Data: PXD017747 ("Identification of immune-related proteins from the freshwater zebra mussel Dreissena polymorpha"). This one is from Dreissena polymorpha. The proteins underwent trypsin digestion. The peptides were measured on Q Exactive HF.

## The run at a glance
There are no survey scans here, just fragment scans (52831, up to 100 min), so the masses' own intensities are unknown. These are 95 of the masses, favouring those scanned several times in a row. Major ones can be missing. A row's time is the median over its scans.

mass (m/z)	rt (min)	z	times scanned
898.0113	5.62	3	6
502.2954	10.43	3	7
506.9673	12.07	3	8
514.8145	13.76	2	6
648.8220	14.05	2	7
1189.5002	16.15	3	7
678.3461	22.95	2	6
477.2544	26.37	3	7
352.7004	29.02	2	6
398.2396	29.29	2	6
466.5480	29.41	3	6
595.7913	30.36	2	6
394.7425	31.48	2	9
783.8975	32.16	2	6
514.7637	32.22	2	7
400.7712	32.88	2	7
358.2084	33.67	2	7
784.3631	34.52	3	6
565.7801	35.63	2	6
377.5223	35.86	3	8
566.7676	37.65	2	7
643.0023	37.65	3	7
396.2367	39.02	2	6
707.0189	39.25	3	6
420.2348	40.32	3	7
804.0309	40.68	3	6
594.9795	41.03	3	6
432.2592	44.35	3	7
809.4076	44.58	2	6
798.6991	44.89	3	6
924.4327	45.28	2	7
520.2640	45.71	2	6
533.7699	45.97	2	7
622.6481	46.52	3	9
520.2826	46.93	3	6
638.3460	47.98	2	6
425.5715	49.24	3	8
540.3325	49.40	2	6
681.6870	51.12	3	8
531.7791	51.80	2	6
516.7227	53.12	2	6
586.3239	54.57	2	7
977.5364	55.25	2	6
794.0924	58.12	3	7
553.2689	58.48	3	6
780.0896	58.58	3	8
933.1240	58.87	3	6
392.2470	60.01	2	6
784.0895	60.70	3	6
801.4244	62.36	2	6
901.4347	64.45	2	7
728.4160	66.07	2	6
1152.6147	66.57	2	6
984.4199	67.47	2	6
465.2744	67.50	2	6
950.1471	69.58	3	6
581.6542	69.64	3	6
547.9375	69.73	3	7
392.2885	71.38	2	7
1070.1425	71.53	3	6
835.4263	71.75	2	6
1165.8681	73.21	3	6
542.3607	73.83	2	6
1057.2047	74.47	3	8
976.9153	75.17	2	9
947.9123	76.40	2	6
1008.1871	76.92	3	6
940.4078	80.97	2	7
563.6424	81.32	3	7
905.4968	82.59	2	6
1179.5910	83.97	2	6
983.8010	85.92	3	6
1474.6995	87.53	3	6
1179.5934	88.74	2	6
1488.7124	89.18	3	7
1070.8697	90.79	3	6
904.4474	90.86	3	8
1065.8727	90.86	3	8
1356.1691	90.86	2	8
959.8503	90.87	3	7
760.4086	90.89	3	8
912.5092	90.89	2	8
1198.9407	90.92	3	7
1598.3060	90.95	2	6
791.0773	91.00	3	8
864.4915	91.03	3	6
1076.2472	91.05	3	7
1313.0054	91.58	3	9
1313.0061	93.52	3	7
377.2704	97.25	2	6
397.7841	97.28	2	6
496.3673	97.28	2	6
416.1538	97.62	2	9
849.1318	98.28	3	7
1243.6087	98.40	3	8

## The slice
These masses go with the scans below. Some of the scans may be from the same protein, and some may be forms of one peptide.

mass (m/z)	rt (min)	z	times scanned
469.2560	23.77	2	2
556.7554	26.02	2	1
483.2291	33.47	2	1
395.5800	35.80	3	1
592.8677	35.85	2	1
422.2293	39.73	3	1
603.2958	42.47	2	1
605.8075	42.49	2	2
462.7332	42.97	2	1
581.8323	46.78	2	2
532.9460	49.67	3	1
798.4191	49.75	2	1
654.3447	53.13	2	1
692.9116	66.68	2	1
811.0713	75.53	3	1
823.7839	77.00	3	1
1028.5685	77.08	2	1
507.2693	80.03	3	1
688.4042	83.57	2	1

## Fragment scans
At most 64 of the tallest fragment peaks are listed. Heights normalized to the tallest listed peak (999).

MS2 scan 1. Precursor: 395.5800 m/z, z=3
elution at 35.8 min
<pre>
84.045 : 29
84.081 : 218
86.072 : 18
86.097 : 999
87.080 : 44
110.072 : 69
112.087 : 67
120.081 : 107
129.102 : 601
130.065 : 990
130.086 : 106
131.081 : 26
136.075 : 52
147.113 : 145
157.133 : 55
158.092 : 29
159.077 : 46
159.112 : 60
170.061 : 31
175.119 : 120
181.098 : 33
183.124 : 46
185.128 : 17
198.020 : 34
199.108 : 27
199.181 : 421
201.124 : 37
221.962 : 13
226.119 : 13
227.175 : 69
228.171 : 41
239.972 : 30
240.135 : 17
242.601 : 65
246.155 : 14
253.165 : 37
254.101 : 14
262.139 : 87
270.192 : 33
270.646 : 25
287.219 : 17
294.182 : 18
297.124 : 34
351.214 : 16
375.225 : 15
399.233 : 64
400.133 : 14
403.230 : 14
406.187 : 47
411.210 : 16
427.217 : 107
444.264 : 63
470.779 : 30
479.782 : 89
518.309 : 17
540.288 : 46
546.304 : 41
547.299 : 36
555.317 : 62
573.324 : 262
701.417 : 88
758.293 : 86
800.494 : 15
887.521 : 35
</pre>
Fragment assignments: immonium K-NH3 = 84.081, immonium L/I = 86.097, y1-H2O = 129.102, y1-NH3 = 130.086, AS-CO internal = 131.081, y1 = 147.113, IA-CO internal = 157.133, AS internal = 159.077, PT-H2O internal = 181.098, IA internal = 185.128, PT internal = 199.108, a2 = 199.181, b2 = 227.175, VK internal = 228.171, y2 = 262.139, y6 2+ = 351.214, y3 = 375.225, PTLD internal = 427.217, y8 2+ = 444.264, y9-H2O 2+ = 470.779, y9 2+ = 479.782, y5-H2O = 555.317, y5 = 573.324, y6 = 701.417, y7 = 800.494, y8 = 887.521
Candidate peptides:
1) LIASVKPTLDK: firm
Source protein: Cytochrome c oxidase subunit 5A, mitochondrial (DPMN_114715, A0A9D4KLI5)

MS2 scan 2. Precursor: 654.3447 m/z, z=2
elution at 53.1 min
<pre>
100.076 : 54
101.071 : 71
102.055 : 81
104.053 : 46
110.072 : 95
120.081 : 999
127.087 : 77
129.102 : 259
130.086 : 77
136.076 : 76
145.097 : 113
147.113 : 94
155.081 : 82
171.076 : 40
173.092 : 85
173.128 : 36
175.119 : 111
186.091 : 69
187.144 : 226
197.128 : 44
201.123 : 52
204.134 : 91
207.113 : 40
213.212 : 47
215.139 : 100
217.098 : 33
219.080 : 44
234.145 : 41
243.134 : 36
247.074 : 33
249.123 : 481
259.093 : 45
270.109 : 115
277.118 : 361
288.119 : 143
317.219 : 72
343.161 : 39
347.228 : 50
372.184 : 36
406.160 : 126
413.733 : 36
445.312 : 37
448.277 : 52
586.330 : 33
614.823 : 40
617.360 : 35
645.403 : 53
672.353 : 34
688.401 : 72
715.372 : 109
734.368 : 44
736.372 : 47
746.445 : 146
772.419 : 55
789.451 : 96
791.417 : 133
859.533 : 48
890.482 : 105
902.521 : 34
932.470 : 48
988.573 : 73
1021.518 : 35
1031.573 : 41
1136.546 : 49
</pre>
Fragment assignments: immonium E = 102.055, immonium F = 120.081, y1-H2O = 129.102, y1-NH3 = 130.086, TA-CO internal = 145.097, y1 = 147.113, TA-H2O internal = 155.081, TA internal = 173.092, LT-CO internal = 187.144, LT-H2O internal = 197.128, y2 = 204.134, LT internal = 215.139, EL internal = 243.134, a2 = 249.123, EE internal = 259.093, b2 = 277.118, y3 = 317.219, b3 = 406.160, y5 = 617.360, y6 = 688.401, y7-NH3 = 772.419, y7 = 789.451, y8 = 902.521, y9 = 1031.573
Candidate peptides:
1) FEELTAEK(carb)LGK: fair
Source protein: T-complex protein 1 subunit epsilon (DPMN_078867, A0A9D3YRZ6), if the peptide is right

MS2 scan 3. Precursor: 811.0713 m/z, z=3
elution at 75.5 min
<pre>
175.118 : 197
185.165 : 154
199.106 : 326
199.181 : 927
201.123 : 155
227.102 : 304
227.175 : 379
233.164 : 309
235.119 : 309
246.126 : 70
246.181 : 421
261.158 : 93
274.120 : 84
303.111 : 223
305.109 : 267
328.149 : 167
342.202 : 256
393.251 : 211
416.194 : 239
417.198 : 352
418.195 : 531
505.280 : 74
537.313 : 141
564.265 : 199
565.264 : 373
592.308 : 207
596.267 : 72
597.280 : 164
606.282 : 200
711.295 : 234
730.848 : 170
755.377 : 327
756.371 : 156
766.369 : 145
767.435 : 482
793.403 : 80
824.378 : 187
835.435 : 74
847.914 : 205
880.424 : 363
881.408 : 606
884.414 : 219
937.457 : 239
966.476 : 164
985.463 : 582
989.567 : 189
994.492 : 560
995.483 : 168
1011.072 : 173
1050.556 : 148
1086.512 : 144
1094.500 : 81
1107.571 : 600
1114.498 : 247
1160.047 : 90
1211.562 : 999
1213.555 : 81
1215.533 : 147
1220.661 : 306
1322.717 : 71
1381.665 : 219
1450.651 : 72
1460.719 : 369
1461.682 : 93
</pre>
Fragment assignments: PE-CO internal = 199.106, a2 = 199.181, PE internal = 227.102, b2 = 227.175, y2 = 246.181, PET internal = 328.149, b3 = 342.202, y4 = 505.280, y5 = 592.308, y10-H2O 2+ = 597.280, y10 2+ = 606.282, y6 = 755.377, y7 = 884.414, b8 = 937.457, y8 = 985.463, b9 = 1050.556, y19-NH3 2+ = 1094.500, b10 = 1107.571, y9 = 1114.498, y10 = 1211.562, b11 = 1220.661, y12 = 1381.665
Candidate peptides:
1) LLDLDTEHLGIPETEYSC(cam)VVK: firm
Source protein: DNA sliding clamp PCNA (DPMN_027015, A0A9D4LUG0)

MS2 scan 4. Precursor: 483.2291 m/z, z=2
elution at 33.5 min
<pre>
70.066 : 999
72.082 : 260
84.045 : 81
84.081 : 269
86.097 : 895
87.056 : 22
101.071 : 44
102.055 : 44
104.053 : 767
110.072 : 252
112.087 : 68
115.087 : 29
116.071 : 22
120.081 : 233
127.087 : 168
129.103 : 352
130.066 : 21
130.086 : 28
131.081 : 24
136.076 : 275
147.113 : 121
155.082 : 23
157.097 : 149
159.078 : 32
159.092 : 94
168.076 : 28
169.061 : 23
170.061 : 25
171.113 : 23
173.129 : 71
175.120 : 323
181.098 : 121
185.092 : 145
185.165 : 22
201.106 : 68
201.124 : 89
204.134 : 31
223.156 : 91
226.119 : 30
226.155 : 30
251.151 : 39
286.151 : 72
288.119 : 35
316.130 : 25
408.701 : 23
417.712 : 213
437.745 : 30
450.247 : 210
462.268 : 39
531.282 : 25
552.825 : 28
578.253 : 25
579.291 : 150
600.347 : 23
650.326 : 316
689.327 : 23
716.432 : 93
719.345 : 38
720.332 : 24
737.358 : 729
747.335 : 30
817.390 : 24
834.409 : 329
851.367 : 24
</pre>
Fragment assignments: immonium P = 70.066, immonium E-H2O = 84.045, immonium Q = 101.071, immonium E = 102.055, immonium M = 104.053, immonium R-NH3 = 112.087, immonium F = 120.081, SA-CO internal = 131.081, PS-CO internal = 157.097, SA internal = 159.078, y1 = 175.120, PS internal = 185.092, a2 = 201.106, y2-NH3 = 286.151, SAE internal = 288.119, b3 = 316.130, y7-H2O 2+ = 408.701, y7 2+ = 417.712, y3 = 450.247, y4 = 579.291, y5 = 650.326, y6-H2O = 719.345, y6-NH3 = 720.332, y6 = 737.358, y7-NH3 = 817.390, y7 = 834.409
Candidate peptides:
1) MPSAEFQR: firm
Source protein: DNA sliding clamp PCNA (DPMN_027015, A0A9D4LUG0)

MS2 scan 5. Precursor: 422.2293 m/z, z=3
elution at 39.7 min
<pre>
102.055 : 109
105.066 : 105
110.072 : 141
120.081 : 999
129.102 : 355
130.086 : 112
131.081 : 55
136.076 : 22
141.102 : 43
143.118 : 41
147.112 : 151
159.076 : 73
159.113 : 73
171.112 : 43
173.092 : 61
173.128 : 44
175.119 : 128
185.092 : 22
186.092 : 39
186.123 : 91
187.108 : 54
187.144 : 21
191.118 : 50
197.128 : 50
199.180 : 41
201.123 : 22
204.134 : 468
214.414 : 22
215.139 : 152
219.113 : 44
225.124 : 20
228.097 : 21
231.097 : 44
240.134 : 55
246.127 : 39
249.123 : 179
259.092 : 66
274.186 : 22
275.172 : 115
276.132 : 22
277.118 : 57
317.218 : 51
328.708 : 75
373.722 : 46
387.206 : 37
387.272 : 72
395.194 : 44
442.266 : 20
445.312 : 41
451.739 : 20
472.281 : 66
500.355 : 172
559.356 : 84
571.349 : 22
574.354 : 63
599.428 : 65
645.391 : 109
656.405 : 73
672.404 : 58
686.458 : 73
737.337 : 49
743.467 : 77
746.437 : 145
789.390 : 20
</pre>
Fragment assignments: immonium E = 102.055, immonium F = 120.081, y1-H2O = 129.102, y1-NH3 = 130.086, LG-CO internal = 143.118, y1 = 147.112, y3 2+ = 159.113, LG internal = 171.112, TA internal = 173.092, y2-H2O = 186.123, y2-NH3 = 187.108, LT-CO internal = 187.144, LT-H2O internal = 197.128, y2 = 204.134, LT internal = 215.139, EE-CO internal = 231.097, a2 = 249.123, EE internal = 259.092, b2 = 277.118, y3 = 317.218, y7 2+ = 373.722, AEKL internal = 442.266, y4 = 445.312, y5 = 574.354, y6 = 645.391, y7 = 746.437
Candidate peptides:
1) FEELTAEKLGK: firm
Source protein: T-complex protein 1 subunit epsilon (DPMN_078867, A0A9D3YRZ6)

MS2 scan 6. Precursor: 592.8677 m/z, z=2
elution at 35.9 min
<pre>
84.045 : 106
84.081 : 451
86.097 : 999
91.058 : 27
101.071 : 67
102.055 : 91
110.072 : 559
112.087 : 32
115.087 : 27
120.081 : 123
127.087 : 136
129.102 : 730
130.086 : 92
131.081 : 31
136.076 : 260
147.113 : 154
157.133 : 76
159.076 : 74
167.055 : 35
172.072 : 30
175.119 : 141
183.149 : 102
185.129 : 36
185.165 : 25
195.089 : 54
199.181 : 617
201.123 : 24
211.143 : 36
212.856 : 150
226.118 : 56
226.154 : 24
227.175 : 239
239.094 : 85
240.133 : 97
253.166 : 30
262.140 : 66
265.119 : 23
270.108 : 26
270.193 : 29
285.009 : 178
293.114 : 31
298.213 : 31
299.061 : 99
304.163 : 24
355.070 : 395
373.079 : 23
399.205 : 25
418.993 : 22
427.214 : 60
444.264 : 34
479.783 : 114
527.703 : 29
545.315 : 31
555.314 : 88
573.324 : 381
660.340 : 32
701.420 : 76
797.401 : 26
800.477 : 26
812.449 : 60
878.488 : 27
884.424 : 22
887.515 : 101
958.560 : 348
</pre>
Same neutral mass as scan 1, in a different charge state and at about the same time. Shared peaks include scan 1's b2, y1, y2, y5, y6, y8, y8 2+ and y9 2+.
Fragment assignments: immonium K-NH3 = 84.081, immonium L/I = 86.097, y1-H2O = 129.102, y1-NH3 = 130.086, AS-CO internal = 131.081, y1 = 147.113, IA-CO internal = 157.133, AS internal = 159.076, IA internal = 185.129, a2 = 199.181, KP internal = 226.154, b2 = 227.175, y2 = 262.140, b3 = 298.213, y8 2+ = 444.264, y9 2+ = 479.783, y5-H2O = 555.314, y5 = 573.324, y6 = 701.420, y8 = 887.515, y9 = 958.560
Candidate peptides:
1) LIASVKPTLDK: firm
Source protein: Cytochrome c oxidase subunit 5A, mitochondrial (DPMN_114715, A0A9D4KLI5)

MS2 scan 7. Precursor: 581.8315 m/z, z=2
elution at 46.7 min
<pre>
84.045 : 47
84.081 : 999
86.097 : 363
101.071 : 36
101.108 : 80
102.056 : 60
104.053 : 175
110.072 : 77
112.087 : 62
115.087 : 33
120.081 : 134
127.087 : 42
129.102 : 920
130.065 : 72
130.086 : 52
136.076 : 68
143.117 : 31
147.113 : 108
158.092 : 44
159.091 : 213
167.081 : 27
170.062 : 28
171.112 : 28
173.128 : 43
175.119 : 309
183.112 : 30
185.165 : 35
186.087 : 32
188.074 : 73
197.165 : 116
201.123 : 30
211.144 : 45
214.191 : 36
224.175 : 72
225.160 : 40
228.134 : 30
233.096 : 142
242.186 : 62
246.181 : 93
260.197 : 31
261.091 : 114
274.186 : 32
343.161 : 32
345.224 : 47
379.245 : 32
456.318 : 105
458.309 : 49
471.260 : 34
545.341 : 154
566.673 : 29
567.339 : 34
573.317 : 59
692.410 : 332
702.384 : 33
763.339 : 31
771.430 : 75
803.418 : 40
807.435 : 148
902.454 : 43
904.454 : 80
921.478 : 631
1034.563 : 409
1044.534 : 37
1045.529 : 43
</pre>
Fragment assignments: immonium K-NH3 = 84.081, immonium L/I = 86.097, a1 = 101.108, immonium R-NH3 = 112.087, immonium F = 120.081, AV-CO internal = 143.117, y1-NH3 = 158.092, AV internal = 171.112, SL-CO internal = 173.128, y1 = 175.119, SL-H2O internal = 183.112, SL internal = 201.123, a2 = 214.191, b2-H2O = 224.175, b2-NH3 = 225.160, LN internal = 228.134, b2 = 242.186, y2 = 274.186, LND internal = 343.161, y3 = 345.224, y4 = 458.309, b4 = 471.260, y5 = 545.341, precursor-NH3 2+ = 573.317, y6 = 692.410, y7 = 807.435, y8-NH3 = 904.454, y8 = 921.478, y9 = 1034.563
Candidate peptides:
1) KLNDFSLAVR: firm
Source protein: Cytochrome c oxidase subunit 5A, mitochondrial (DPMN_114715, A0A9D4KLI5)

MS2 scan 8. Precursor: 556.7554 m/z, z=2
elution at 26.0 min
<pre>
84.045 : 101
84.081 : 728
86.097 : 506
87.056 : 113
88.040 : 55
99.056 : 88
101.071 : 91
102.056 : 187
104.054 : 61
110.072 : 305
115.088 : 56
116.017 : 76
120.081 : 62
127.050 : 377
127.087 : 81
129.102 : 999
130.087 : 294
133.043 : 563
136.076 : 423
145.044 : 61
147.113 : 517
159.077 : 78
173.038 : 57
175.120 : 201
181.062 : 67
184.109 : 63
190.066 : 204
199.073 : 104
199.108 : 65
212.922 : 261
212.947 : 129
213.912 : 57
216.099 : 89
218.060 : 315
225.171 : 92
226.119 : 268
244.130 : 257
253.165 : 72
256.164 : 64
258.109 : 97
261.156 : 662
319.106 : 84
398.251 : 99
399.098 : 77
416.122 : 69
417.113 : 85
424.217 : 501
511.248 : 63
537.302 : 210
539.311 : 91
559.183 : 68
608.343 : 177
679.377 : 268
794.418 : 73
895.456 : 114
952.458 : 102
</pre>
Fragment assignments: immonium K-NH3 = 84.081, immonium L/I = 86.097, immonium N = 87.056, immonium D = 88.040, y1-H2O = 129.102, y1-NH3 = 130.087, a1 = 133.043, immonium Y = 136.076, y1 = 147.113, GT internal = 159.077, a2 = 190.066, b2 = 218.060, y2-NH3 = 244.130, AAL internal = 256.164, DAA internal = 258.109, y2 = 261.156, b3 = 319.106, b4-H2O = 416.122, y3 = 424.217, y4 = 537.302, y5 = 608.343, y6 = 679.377, y7 = 794.418, y8 = 895.456, y9 = 952.458
Candidate peptides:
1) C(cam)GTDAALYNK: firm
Source protein: Cytochrome c oxidase subunit 5A, mitochondrial (DPMN_114715, A0A9D4KLI5)

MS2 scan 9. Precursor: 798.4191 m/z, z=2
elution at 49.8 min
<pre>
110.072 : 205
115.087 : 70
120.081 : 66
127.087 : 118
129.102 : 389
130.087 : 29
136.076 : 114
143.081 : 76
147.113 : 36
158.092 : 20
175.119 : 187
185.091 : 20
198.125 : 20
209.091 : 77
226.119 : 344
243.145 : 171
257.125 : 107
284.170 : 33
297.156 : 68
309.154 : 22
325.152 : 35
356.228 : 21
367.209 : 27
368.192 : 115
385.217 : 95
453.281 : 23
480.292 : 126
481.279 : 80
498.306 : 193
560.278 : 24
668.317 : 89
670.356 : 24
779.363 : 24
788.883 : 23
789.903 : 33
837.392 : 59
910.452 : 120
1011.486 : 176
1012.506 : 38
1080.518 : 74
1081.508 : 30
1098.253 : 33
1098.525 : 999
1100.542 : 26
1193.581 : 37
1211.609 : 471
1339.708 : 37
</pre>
Fragment assignments: a2 = 115.087, immonium Y = 136.076, b2 = 143.081, y1-NH3 = 158.092, y1 = 175.119, NK internal = 243.145, b3 = 257.125, NKI internal = 356.228, b4-H2O = 367.209, b4-NH3 = 368.192, b4 = 385.217, b5-H2O = 480.292, b5-NH3 = 481.279, b5 = 498.306, y5 = 668.317, y11 2+ = 670.356, y6-H2O = 779.363, precursor-NH3 2+ = 789.903, y7 = 910.452, y8 = 1011.486, y9-H2O = 1080.518, y9-NH3 = 1081.508, y9 = 1098.525, y10-H2O = 1193.581, y10 = 1211.609, y11 = 1339.708
Candidate peptides:
1) AANKISTLEQYAMR: good
Source protein: T-complex protein 1 subunit epsilon (DPMN_078867, A0A9D3YRZ6)

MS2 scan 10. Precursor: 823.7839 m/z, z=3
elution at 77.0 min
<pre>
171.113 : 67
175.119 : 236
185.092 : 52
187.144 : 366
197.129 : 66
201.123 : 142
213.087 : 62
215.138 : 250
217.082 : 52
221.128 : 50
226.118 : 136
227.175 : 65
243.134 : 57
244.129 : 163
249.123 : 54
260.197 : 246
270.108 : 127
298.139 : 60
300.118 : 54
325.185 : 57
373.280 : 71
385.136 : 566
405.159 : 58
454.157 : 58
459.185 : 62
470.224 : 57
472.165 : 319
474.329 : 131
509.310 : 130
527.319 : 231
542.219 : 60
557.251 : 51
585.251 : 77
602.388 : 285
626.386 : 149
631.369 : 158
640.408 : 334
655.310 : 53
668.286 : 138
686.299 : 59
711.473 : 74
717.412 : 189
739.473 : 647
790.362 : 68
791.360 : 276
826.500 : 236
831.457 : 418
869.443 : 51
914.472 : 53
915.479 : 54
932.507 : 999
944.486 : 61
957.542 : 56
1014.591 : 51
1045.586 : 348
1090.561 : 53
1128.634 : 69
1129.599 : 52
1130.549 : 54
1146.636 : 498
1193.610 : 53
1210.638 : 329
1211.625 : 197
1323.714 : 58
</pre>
Fragment assignments: b2 = 171.113, SP internal = 185.092, y3 2+ = 187.144, IT-H2O internal = 197.129, PD internal = 213.087, IT internal = 215.138, LL internal = 227.175, DK internal = 244.129, y2 = 260.197, PDG internal = 270.108, SPD internal = 300.118, y3 = 373.280, PDGD internal = 385.136, y4 = 474.329, b5-H2O = 509.310, b5 = 527.319, y6 = 602.388, b6 = 640.408, a7 = 711.473, y7 = 717.412, b7 = 739.473, b8 = 826.500, y8 = 831.457, y18 2+ = 915.479, y9 = 932.507, y10 = 1045.586, y11-H2O = 1128.634, y11-NH3 = 1129.599, y11 = 1146.636, b12-NH3 = 1193.610, b12 = 1210.638, b13 = 1323.714
Candidate peptides:
1) GLDKLLVSPDGDITITNDGATILK: firm
Source protein: T-complex protein 1 subunit epsilon (DPMN_078867, A0A9D3YRZ6)

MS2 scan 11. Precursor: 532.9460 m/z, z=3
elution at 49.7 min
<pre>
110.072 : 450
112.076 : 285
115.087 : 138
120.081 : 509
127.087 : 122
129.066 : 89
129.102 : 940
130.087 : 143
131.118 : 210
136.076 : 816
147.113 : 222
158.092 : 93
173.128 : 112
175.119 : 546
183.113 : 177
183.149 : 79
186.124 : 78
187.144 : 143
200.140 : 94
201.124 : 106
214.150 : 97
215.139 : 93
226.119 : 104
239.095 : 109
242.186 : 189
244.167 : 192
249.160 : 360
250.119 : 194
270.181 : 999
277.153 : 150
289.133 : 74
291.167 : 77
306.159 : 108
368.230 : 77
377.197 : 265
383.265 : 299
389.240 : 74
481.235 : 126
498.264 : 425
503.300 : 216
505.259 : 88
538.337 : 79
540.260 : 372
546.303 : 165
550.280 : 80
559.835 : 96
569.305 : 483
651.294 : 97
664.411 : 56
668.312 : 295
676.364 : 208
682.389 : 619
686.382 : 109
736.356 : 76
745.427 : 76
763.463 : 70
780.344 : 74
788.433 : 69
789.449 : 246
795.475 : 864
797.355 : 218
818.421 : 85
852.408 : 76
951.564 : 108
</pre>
Fragment assignments: a2 = 115.087, immonium Y = 136.076, y1-NH3 = 158.092, y1 = 175.119, y2-NH3 = 289.133, y2 = 306.159, y3 = 377.197, y4 = 540.260, y5-NH3 = 651.294, y5 = 668.312, b7 = 686.382, y6-NH3 = 780.344, y6 = 797.355
Candidate peptides:
1) AANKISTLEQYAMR via the M+1 peak: firm
Source protein: T-complex protein 1 subunit epsilon (DPMN_078867, A0A9D3YRZ6)

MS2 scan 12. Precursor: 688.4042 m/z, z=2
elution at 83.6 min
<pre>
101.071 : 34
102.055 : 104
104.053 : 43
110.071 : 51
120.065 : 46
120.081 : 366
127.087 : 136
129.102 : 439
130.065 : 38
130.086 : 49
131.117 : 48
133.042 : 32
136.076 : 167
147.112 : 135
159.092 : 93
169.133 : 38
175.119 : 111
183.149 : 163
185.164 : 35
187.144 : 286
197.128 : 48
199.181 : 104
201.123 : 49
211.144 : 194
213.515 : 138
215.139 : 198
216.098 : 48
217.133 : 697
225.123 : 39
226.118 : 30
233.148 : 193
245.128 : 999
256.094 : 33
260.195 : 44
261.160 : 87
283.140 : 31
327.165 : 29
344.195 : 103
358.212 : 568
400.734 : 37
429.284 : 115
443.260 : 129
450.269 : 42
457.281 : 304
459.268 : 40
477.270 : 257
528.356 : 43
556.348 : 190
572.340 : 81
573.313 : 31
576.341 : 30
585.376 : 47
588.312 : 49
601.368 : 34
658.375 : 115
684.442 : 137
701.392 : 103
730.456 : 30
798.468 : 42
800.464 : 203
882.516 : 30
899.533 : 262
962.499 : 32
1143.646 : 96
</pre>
Fragment assignments: y1-H2O = 102.055, y1 = 120.065, immonium F = 120.081, y2-H2O = 215.139, b2 = 216.098, y2 = 233.148, b3-NH3 = 327.165, b3 = 344.195, PLF internal = 358.212, b7 2+ = 400.734, b8 2+ = 450.269, PLFV internal = 457.281, y4-H2O = 459.268, y4 = 477.270, PLFVV internal = 556.348, b10 2+ = 572.340, y5 = 576.341, b6 = 701.392, b7 = 800.464, b8-NH3 = 882.516, b8 = 899.533, b10 = 1143.646
Candidate peptides:
1) TNKPLFVVPFLT: firm
Source protein: Peptidase C45 hydrolase domain-containing protein (DPMN_079919, A0A9D3YT03)

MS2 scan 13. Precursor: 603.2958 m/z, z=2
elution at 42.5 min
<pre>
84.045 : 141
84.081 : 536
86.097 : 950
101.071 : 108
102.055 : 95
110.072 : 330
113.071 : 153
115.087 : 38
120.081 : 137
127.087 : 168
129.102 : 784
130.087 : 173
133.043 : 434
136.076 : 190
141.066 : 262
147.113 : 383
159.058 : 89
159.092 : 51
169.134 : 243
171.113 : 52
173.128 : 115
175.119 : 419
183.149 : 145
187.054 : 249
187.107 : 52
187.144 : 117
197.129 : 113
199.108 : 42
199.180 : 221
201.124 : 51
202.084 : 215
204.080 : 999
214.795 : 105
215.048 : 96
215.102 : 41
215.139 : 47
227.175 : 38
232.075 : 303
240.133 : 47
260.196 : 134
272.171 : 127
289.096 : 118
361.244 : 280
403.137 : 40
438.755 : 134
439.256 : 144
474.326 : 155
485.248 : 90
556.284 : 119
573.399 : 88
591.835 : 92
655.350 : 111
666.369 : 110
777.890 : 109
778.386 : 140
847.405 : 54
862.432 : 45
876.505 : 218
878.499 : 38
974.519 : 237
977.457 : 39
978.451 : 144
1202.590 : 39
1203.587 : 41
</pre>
Fragment assignments: immonium K-NH3 = 84.081, immonium L/I = 86.097, y1-H2O = 129.102, y1-NH3 = 130.087, a1 = 133.043, y1 = 147.113, a2 = 204.080, b2 = 232.075, y2 = 260.196, b3 = 289.096, y3 = 361.244, b4 = 403.137, y4 = 474.326, y5 = 573.399, y9 = 974.519
Candidate peptides:
1) C(cam)AGNDDVITLK: firm
Source protein: DNA sliding clamp PCNA (DPMN_027015, A0A9D4LUG0)

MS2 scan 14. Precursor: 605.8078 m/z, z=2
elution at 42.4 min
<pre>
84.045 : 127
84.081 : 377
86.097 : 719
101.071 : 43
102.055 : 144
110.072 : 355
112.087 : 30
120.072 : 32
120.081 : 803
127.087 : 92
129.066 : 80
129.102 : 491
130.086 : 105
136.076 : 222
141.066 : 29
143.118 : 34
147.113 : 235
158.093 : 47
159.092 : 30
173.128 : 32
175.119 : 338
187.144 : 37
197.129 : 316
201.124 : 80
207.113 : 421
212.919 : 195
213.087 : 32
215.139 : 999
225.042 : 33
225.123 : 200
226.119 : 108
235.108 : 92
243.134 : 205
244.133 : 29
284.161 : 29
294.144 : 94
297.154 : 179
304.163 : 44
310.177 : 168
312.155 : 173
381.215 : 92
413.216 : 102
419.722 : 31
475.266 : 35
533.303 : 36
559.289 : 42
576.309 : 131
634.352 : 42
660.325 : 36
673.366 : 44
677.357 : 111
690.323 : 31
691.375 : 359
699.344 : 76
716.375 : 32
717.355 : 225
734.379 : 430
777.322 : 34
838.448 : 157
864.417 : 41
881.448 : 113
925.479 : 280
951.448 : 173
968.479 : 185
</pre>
Fragment assignments: immonium E-H2O = 84.045, immonium L/I = 86.097, a1 = 102.055, immonium R-NH3 = 112.087, immonium F = 120.081, y1-NH3 = 158.093, LS-CO internal = 173.128, y1 = 175.119, LS internal = 201.124, SF-CO internal = 207.113, a2 = 215.139, b2-H2O = 225.123, SF internal = 235.108, b2 = 243.134, y2 = 304.163, b3-H2O = 312.155, y3 = 475.266, y4-NH3 = 559.289, y4 = 576.309, y5-NH3 = 660.325, y5 = 677.357, y6-H2O = 716.375, y6-NH3 = 717.355, y6 = 734.379, y7-NH3 = 864.417, y7 = 881.448, y8-NH3 = 951.448, y8 = 968.479
Candidate peptides:
1) ELSFGTTK(carb)ER: good
Source protein: T-complex protein 1 subunit epsilon (DPMN_078867, A0A9D3YRZ6)

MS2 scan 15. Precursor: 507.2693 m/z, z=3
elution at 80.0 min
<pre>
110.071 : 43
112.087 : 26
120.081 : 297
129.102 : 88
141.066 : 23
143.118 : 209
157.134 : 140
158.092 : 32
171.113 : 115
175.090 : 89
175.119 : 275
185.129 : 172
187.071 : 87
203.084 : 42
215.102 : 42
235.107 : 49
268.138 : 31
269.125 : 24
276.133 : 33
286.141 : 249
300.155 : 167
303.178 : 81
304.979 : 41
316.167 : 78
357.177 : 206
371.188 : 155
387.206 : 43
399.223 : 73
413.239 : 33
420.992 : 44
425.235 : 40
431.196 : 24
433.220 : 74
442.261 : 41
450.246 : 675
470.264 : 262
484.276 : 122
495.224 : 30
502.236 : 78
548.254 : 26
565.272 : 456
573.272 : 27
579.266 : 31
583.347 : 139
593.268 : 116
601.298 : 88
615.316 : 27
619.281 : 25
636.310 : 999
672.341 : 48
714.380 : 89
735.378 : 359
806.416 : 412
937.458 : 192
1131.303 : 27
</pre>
Fragment assignments: immonium R-NH3 = 112.087, immonium F = 120.081, AV-CO internal = 143.118, a2 = 157.134, y1-NH3 = 158.092, AV internal = 171.113, MA-CO internal = 175.090, y1 = 175.119, b2 = 185.129, DA internal = 187.071, MA internal = 203.084, VD internal = 215.102, FQ internal = 276.133, AVD internal = 286.141, DAI internal = 300.155, y2 = 303.178, AIM internal = 316.167, AVDA internal = 357.177, AIMA internal = 387.206, b4 = 399.223, DAIM internal = 431.196, y3-NH3 = 433.220, y3 = 450.246, b5 = 470.264, y4 = 565.272, b6 = 583.347, y5-NH3 = 619.281, y5 = 636.310, b7 = 714.380, y6 = 735.378, y7 = 806.416, y8 = 937.458
Candidate peptides:
1) IAVDAIMAVADFQR: firm
Source protein: T-complex protein 1 subunit epsilon (DPMN_078867, A0A9D3YRZ6)

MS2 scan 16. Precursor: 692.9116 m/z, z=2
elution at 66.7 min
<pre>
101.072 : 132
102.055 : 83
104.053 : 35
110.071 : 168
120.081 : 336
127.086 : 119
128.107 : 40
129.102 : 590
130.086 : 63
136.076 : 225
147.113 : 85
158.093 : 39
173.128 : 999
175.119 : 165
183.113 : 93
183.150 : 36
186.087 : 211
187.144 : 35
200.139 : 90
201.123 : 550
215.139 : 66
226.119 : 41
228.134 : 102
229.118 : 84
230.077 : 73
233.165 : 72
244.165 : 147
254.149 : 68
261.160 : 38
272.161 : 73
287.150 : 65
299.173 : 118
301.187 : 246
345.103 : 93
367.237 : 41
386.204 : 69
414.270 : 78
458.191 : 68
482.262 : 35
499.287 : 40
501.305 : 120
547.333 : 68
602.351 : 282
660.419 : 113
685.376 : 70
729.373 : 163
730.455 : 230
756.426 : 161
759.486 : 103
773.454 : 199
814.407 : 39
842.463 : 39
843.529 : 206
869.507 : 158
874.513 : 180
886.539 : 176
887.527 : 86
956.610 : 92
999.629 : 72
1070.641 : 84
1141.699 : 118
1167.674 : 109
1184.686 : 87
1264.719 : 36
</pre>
Fragment assignments: y1-H2O = 129.102, y1-NH3 = 130.086, y1 = 147.113, AN-CO internal = 158.093, a2 = 173.128, b2-H2O = 183.113, AN internal = 186.087, NL-CO internal = 200.139, b2 = 201.123, NL internal = 228.134, y2 = 244.165, b3-H2O = 254.149, b3 = 272.161, ANL internal = 299.173, y3 = 301.187, b4 = 386.204, y4 = 414.270, b5-NH3 = 482.262, b5 = 499.287, y5 = 501.305, y6 = 602.351, y7-NH3 = 756.426, y7 = 773.454, y8-NH3 = 869.507, y8 = 886.539, y9 = 999.629, y11-NH3 = 1167.674, y11 = 1184.686
Candidate peptides:
1) TVANLLK(carb)TSLGPK: good
Source protein: T-complex protein 1 subunit epsilon (DPMN_078867, A0A9D3YRZ6)

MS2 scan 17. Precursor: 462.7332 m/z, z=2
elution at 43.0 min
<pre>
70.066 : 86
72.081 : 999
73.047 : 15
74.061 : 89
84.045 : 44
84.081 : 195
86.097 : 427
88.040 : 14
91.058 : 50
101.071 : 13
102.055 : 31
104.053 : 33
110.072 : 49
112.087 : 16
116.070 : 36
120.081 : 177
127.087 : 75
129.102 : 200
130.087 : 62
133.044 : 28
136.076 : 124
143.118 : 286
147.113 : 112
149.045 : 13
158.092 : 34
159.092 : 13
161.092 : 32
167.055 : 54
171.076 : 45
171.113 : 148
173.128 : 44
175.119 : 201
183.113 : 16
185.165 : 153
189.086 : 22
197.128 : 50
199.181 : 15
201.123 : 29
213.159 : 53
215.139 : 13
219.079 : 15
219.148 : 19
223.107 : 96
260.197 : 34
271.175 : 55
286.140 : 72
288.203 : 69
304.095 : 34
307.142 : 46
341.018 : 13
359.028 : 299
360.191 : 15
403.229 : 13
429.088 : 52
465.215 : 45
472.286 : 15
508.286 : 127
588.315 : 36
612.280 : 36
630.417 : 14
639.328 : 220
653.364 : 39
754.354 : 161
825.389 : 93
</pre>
Fragment assignments: immonium V = 72.081, immonium L/I = 86.097, immonium D = 88.040, immonium M = 104.053, immonium R-NH3 = 112.087, immonium Y = 136.076, a2 = 143.118, y1-NH3 = 158.092, b2 = 171.113, y1 = 175.119, y2-NH3 = 271.175, b3 = 286.140, y2 = 288.203, DMG internal = 304.095, MGYL internal = 465.215, y4 = 508.286, y5 = 639.328, y6 = 754.354, y7 = 825.389
Candidate peptides:
1) VADMGYLR: firm
Source protein: DNA sliding clamp PCNA (DPMN_027015, A0A9D4LUG0)

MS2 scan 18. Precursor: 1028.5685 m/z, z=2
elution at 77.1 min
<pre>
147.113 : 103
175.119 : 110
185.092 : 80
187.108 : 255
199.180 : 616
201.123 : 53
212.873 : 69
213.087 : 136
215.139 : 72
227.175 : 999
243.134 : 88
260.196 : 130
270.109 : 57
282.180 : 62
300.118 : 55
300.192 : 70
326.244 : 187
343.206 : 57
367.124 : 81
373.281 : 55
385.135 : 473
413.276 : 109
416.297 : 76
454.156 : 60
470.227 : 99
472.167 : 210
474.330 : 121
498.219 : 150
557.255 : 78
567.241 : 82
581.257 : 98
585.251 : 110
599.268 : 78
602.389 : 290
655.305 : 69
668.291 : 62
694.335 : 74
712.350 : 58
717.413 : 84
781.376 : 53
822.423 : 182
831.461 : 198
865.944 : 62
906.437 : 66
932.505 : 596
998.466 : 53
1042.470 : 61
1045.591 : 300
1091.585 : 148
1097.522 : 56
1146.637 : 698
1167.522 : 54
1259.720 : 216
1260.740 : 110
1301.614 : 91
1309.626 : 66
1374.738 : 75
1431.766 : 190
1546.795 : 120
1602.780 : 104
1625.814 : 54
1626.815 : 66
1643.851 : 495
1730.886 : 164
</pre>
Compared with scan 10, the neutral mass is about 413.21 Da lighter. The peaks in common include that scan's y3, y4, y6, y7, y8, y9, y10 and y11.
Fragment assignments: y1 = 147.113, SP internal = 185.092, VS internal = 187.108, a2 = 199.180, PD internal = 213.087, IT internal = 215.139, b2 = 227.175, y2 = 260.196, PDG internal = 270.109, LVS-H2O internal = 282.180, SPD internal = 300.118, LVS internal = 300.192, b3 = 326.244, y3 = 373.281, PDGD internal = 385.135, b4 = 413.276, y4 = 474.330, PDGDI internal = 498.219, PDGDIT internal = 599.268, y6 = 602.389, y7 = 717.413, y16 2+ = 822.423, y8 = 831.461, y17 2+ = 865.944, y9 = 932.505, y10 = 1045.591, y11 = 1146.637, y12 = 1259.720, y13 = 1374.738, y14 = 1431.766, y15 = 1546.795, y16-NH3 = 1626.815, y16 = 1643.851, y17 = 1730.886
Candidate peptides:
1) LLVSPDGDITITNDGATILK: good
Source protein: T-complex protein 1 subunit epsilon (DPMN_078867, A0A9D3YRZ6)

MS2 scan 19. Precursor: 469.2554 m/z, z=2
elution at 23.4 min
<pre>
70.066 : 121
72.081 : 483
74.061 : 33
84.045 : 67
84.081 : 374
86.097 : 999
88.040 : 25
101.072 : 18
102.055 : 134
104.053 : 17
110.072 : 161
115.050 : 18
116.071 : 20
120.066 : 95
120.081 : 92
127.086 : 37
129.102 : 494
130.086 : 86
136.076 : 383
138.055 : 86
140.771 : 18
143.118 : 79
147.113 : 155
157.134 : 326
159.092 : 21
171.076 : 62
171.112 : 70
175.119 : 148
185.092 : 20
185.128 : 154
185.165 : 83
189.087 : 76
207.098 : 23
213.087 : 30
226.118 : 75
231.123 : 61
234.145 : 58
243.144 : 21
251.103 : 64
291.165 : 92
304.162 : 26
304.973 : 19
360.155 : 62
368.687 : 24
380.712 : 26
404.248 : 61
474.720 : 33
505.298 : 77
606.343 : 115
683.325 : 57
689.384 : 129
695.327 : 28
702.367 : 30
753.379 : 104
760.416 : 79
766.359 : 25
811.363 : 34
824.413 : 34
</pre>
Fragment assignments: immonium T = 74.061, immonium K-NH3 = 84.081, immonium L/I = 86.097, immonium M = 104.053, y1-H2O = 129.102, y1-NH3 = 130.086, y1 = 147.113, a2 = 157.134, b2 = 185.128, y2 = 234.145, y3 = 291.165, y4 = 404.248, y5 = 505.298, y6 = 606.343, y7-CH4SO = 689.384, y7 = 753.379, y8-CH4SO = 760.416, y8 = 824.413
Candidate peptides:
1) LAM(ox)TTLGSK: firm
Source protein: T-complex protein 1 subunit epsilon (DPMN_078867, A0A9D3YRZ6)

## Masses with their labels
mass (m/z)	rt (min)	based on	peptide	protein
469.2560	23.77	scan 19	LAM(ox)TTLGSK	T-complex protein 1 subunit epsilon (A0A9D3YRZ6)
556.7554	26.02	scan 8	C(cam)GTDAALYNK	Cytochrome c oxidase subunit 5A, mitochondrial (A0A9D4KLI5)
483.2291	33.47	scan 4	MPSAEFQR	DNA sliding clamp PCNA (A0A9D4LUG0)
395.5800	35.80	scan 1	LIASVKPTLDK	Cytochrome c oxidase subunit 5A, mitochondrial (A0A9D4KLI5)
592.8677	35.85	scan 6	LIASVKPTLDK	Cytochrome c oxidase subunit 5A, mitochondrial (A0A9D4KLI5)
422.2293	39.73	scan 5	FEELTAEKLGK	T-complex protein 1 subunit epsilon (A0A9D3YRZ6)
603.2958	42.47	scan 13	C(cam)AGNDDVITLK	DNA sliding clamp PCNA (A0A9D4LUG0)
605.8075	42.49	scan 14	ELSFGTTK(carb)ER	T-complex protein 1 subunit epsilon (A0A9D3YRZ6)
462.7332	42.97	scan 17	VADMGYLR	DNA sliding clamp PCNA (A0A9D4LUG0)
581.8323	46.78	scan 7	KLNDFSLAVR	Cytochrome c oxidase subunit 5A, mitochondrial (A0A9D4KLI5)
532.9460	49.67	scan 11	AANKISTLEQYAMR via the M+1 peak	T-complex protein 1 subunit epsilon (A0A9D3YRZ6)
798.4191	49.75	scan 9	AANKISTLEQYAMR	T-complex protein 1 subunit epsilon (A0A9D3YRZ6)
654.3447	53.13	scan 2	FEELTAEK(carb)LGK (uncertain)	T-complex protein 1 subunit epsilon (A0A9D3YRZ6), if the peptide is right
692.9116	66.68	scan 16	TVANLLK(carb)TSLGPK	T-complex protein 1 subunit epsilon (A0A9D3YRZ6)
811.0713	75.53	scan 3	LLDLDTEHLGIPETEYSC(cam)VVK	DNA sliding clamp PCNA (A0A9D4LUG0)
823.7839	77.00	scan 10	GLDKLLVSPDGDITITNDGATILK	T-complex protein 1 subunit epsilon (A0A9D3YRZ6)
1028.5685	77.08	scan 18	LLVSPDGDITITNDGATILK	T-complex protein 1 subunit epsilon (A0A9D3YRZ6)
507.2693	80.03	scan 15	IAVDAIMAVADFQR	T-complex protein 1 subunit epsilon (A0A9D3YRZ6)
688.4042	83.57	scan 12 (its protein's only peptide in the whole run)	TNKPLFVVPFLT	Peptidase C45 hydrolase domain-containing protein (A0A9D3YT03) (rests on one peptide)

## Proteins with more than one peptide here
- Scans 1, 6, 7 and 8: 3 peptides of Cytochrome c oxidase subunit 5A, mitochondrial (DPMN_114715, A0A9D4KLI5). These scans cover residues 89-98 and 107-127 of its 162 residues.
- Scans 3, 4, 13 and 17: 4 peptides of DNA sliding clamp PCNA (DPMN_027015, A0A9D4LUG0). These scans cover residues 81-91, 118-146 and 241-248 of its 260 residues.
- Scans 5, 9, 10, 11, 14, 15, 16, 18 and 19: 8 peptides of T-complex protein 1 subunit epsilon (DPMN_078867, A0A9D3YRZ6). These scans cover residues 43-79, 168-176, 188-201, 345-355, 361-370 and 436-449 of its 541 residues. Scan 2 may belong here too.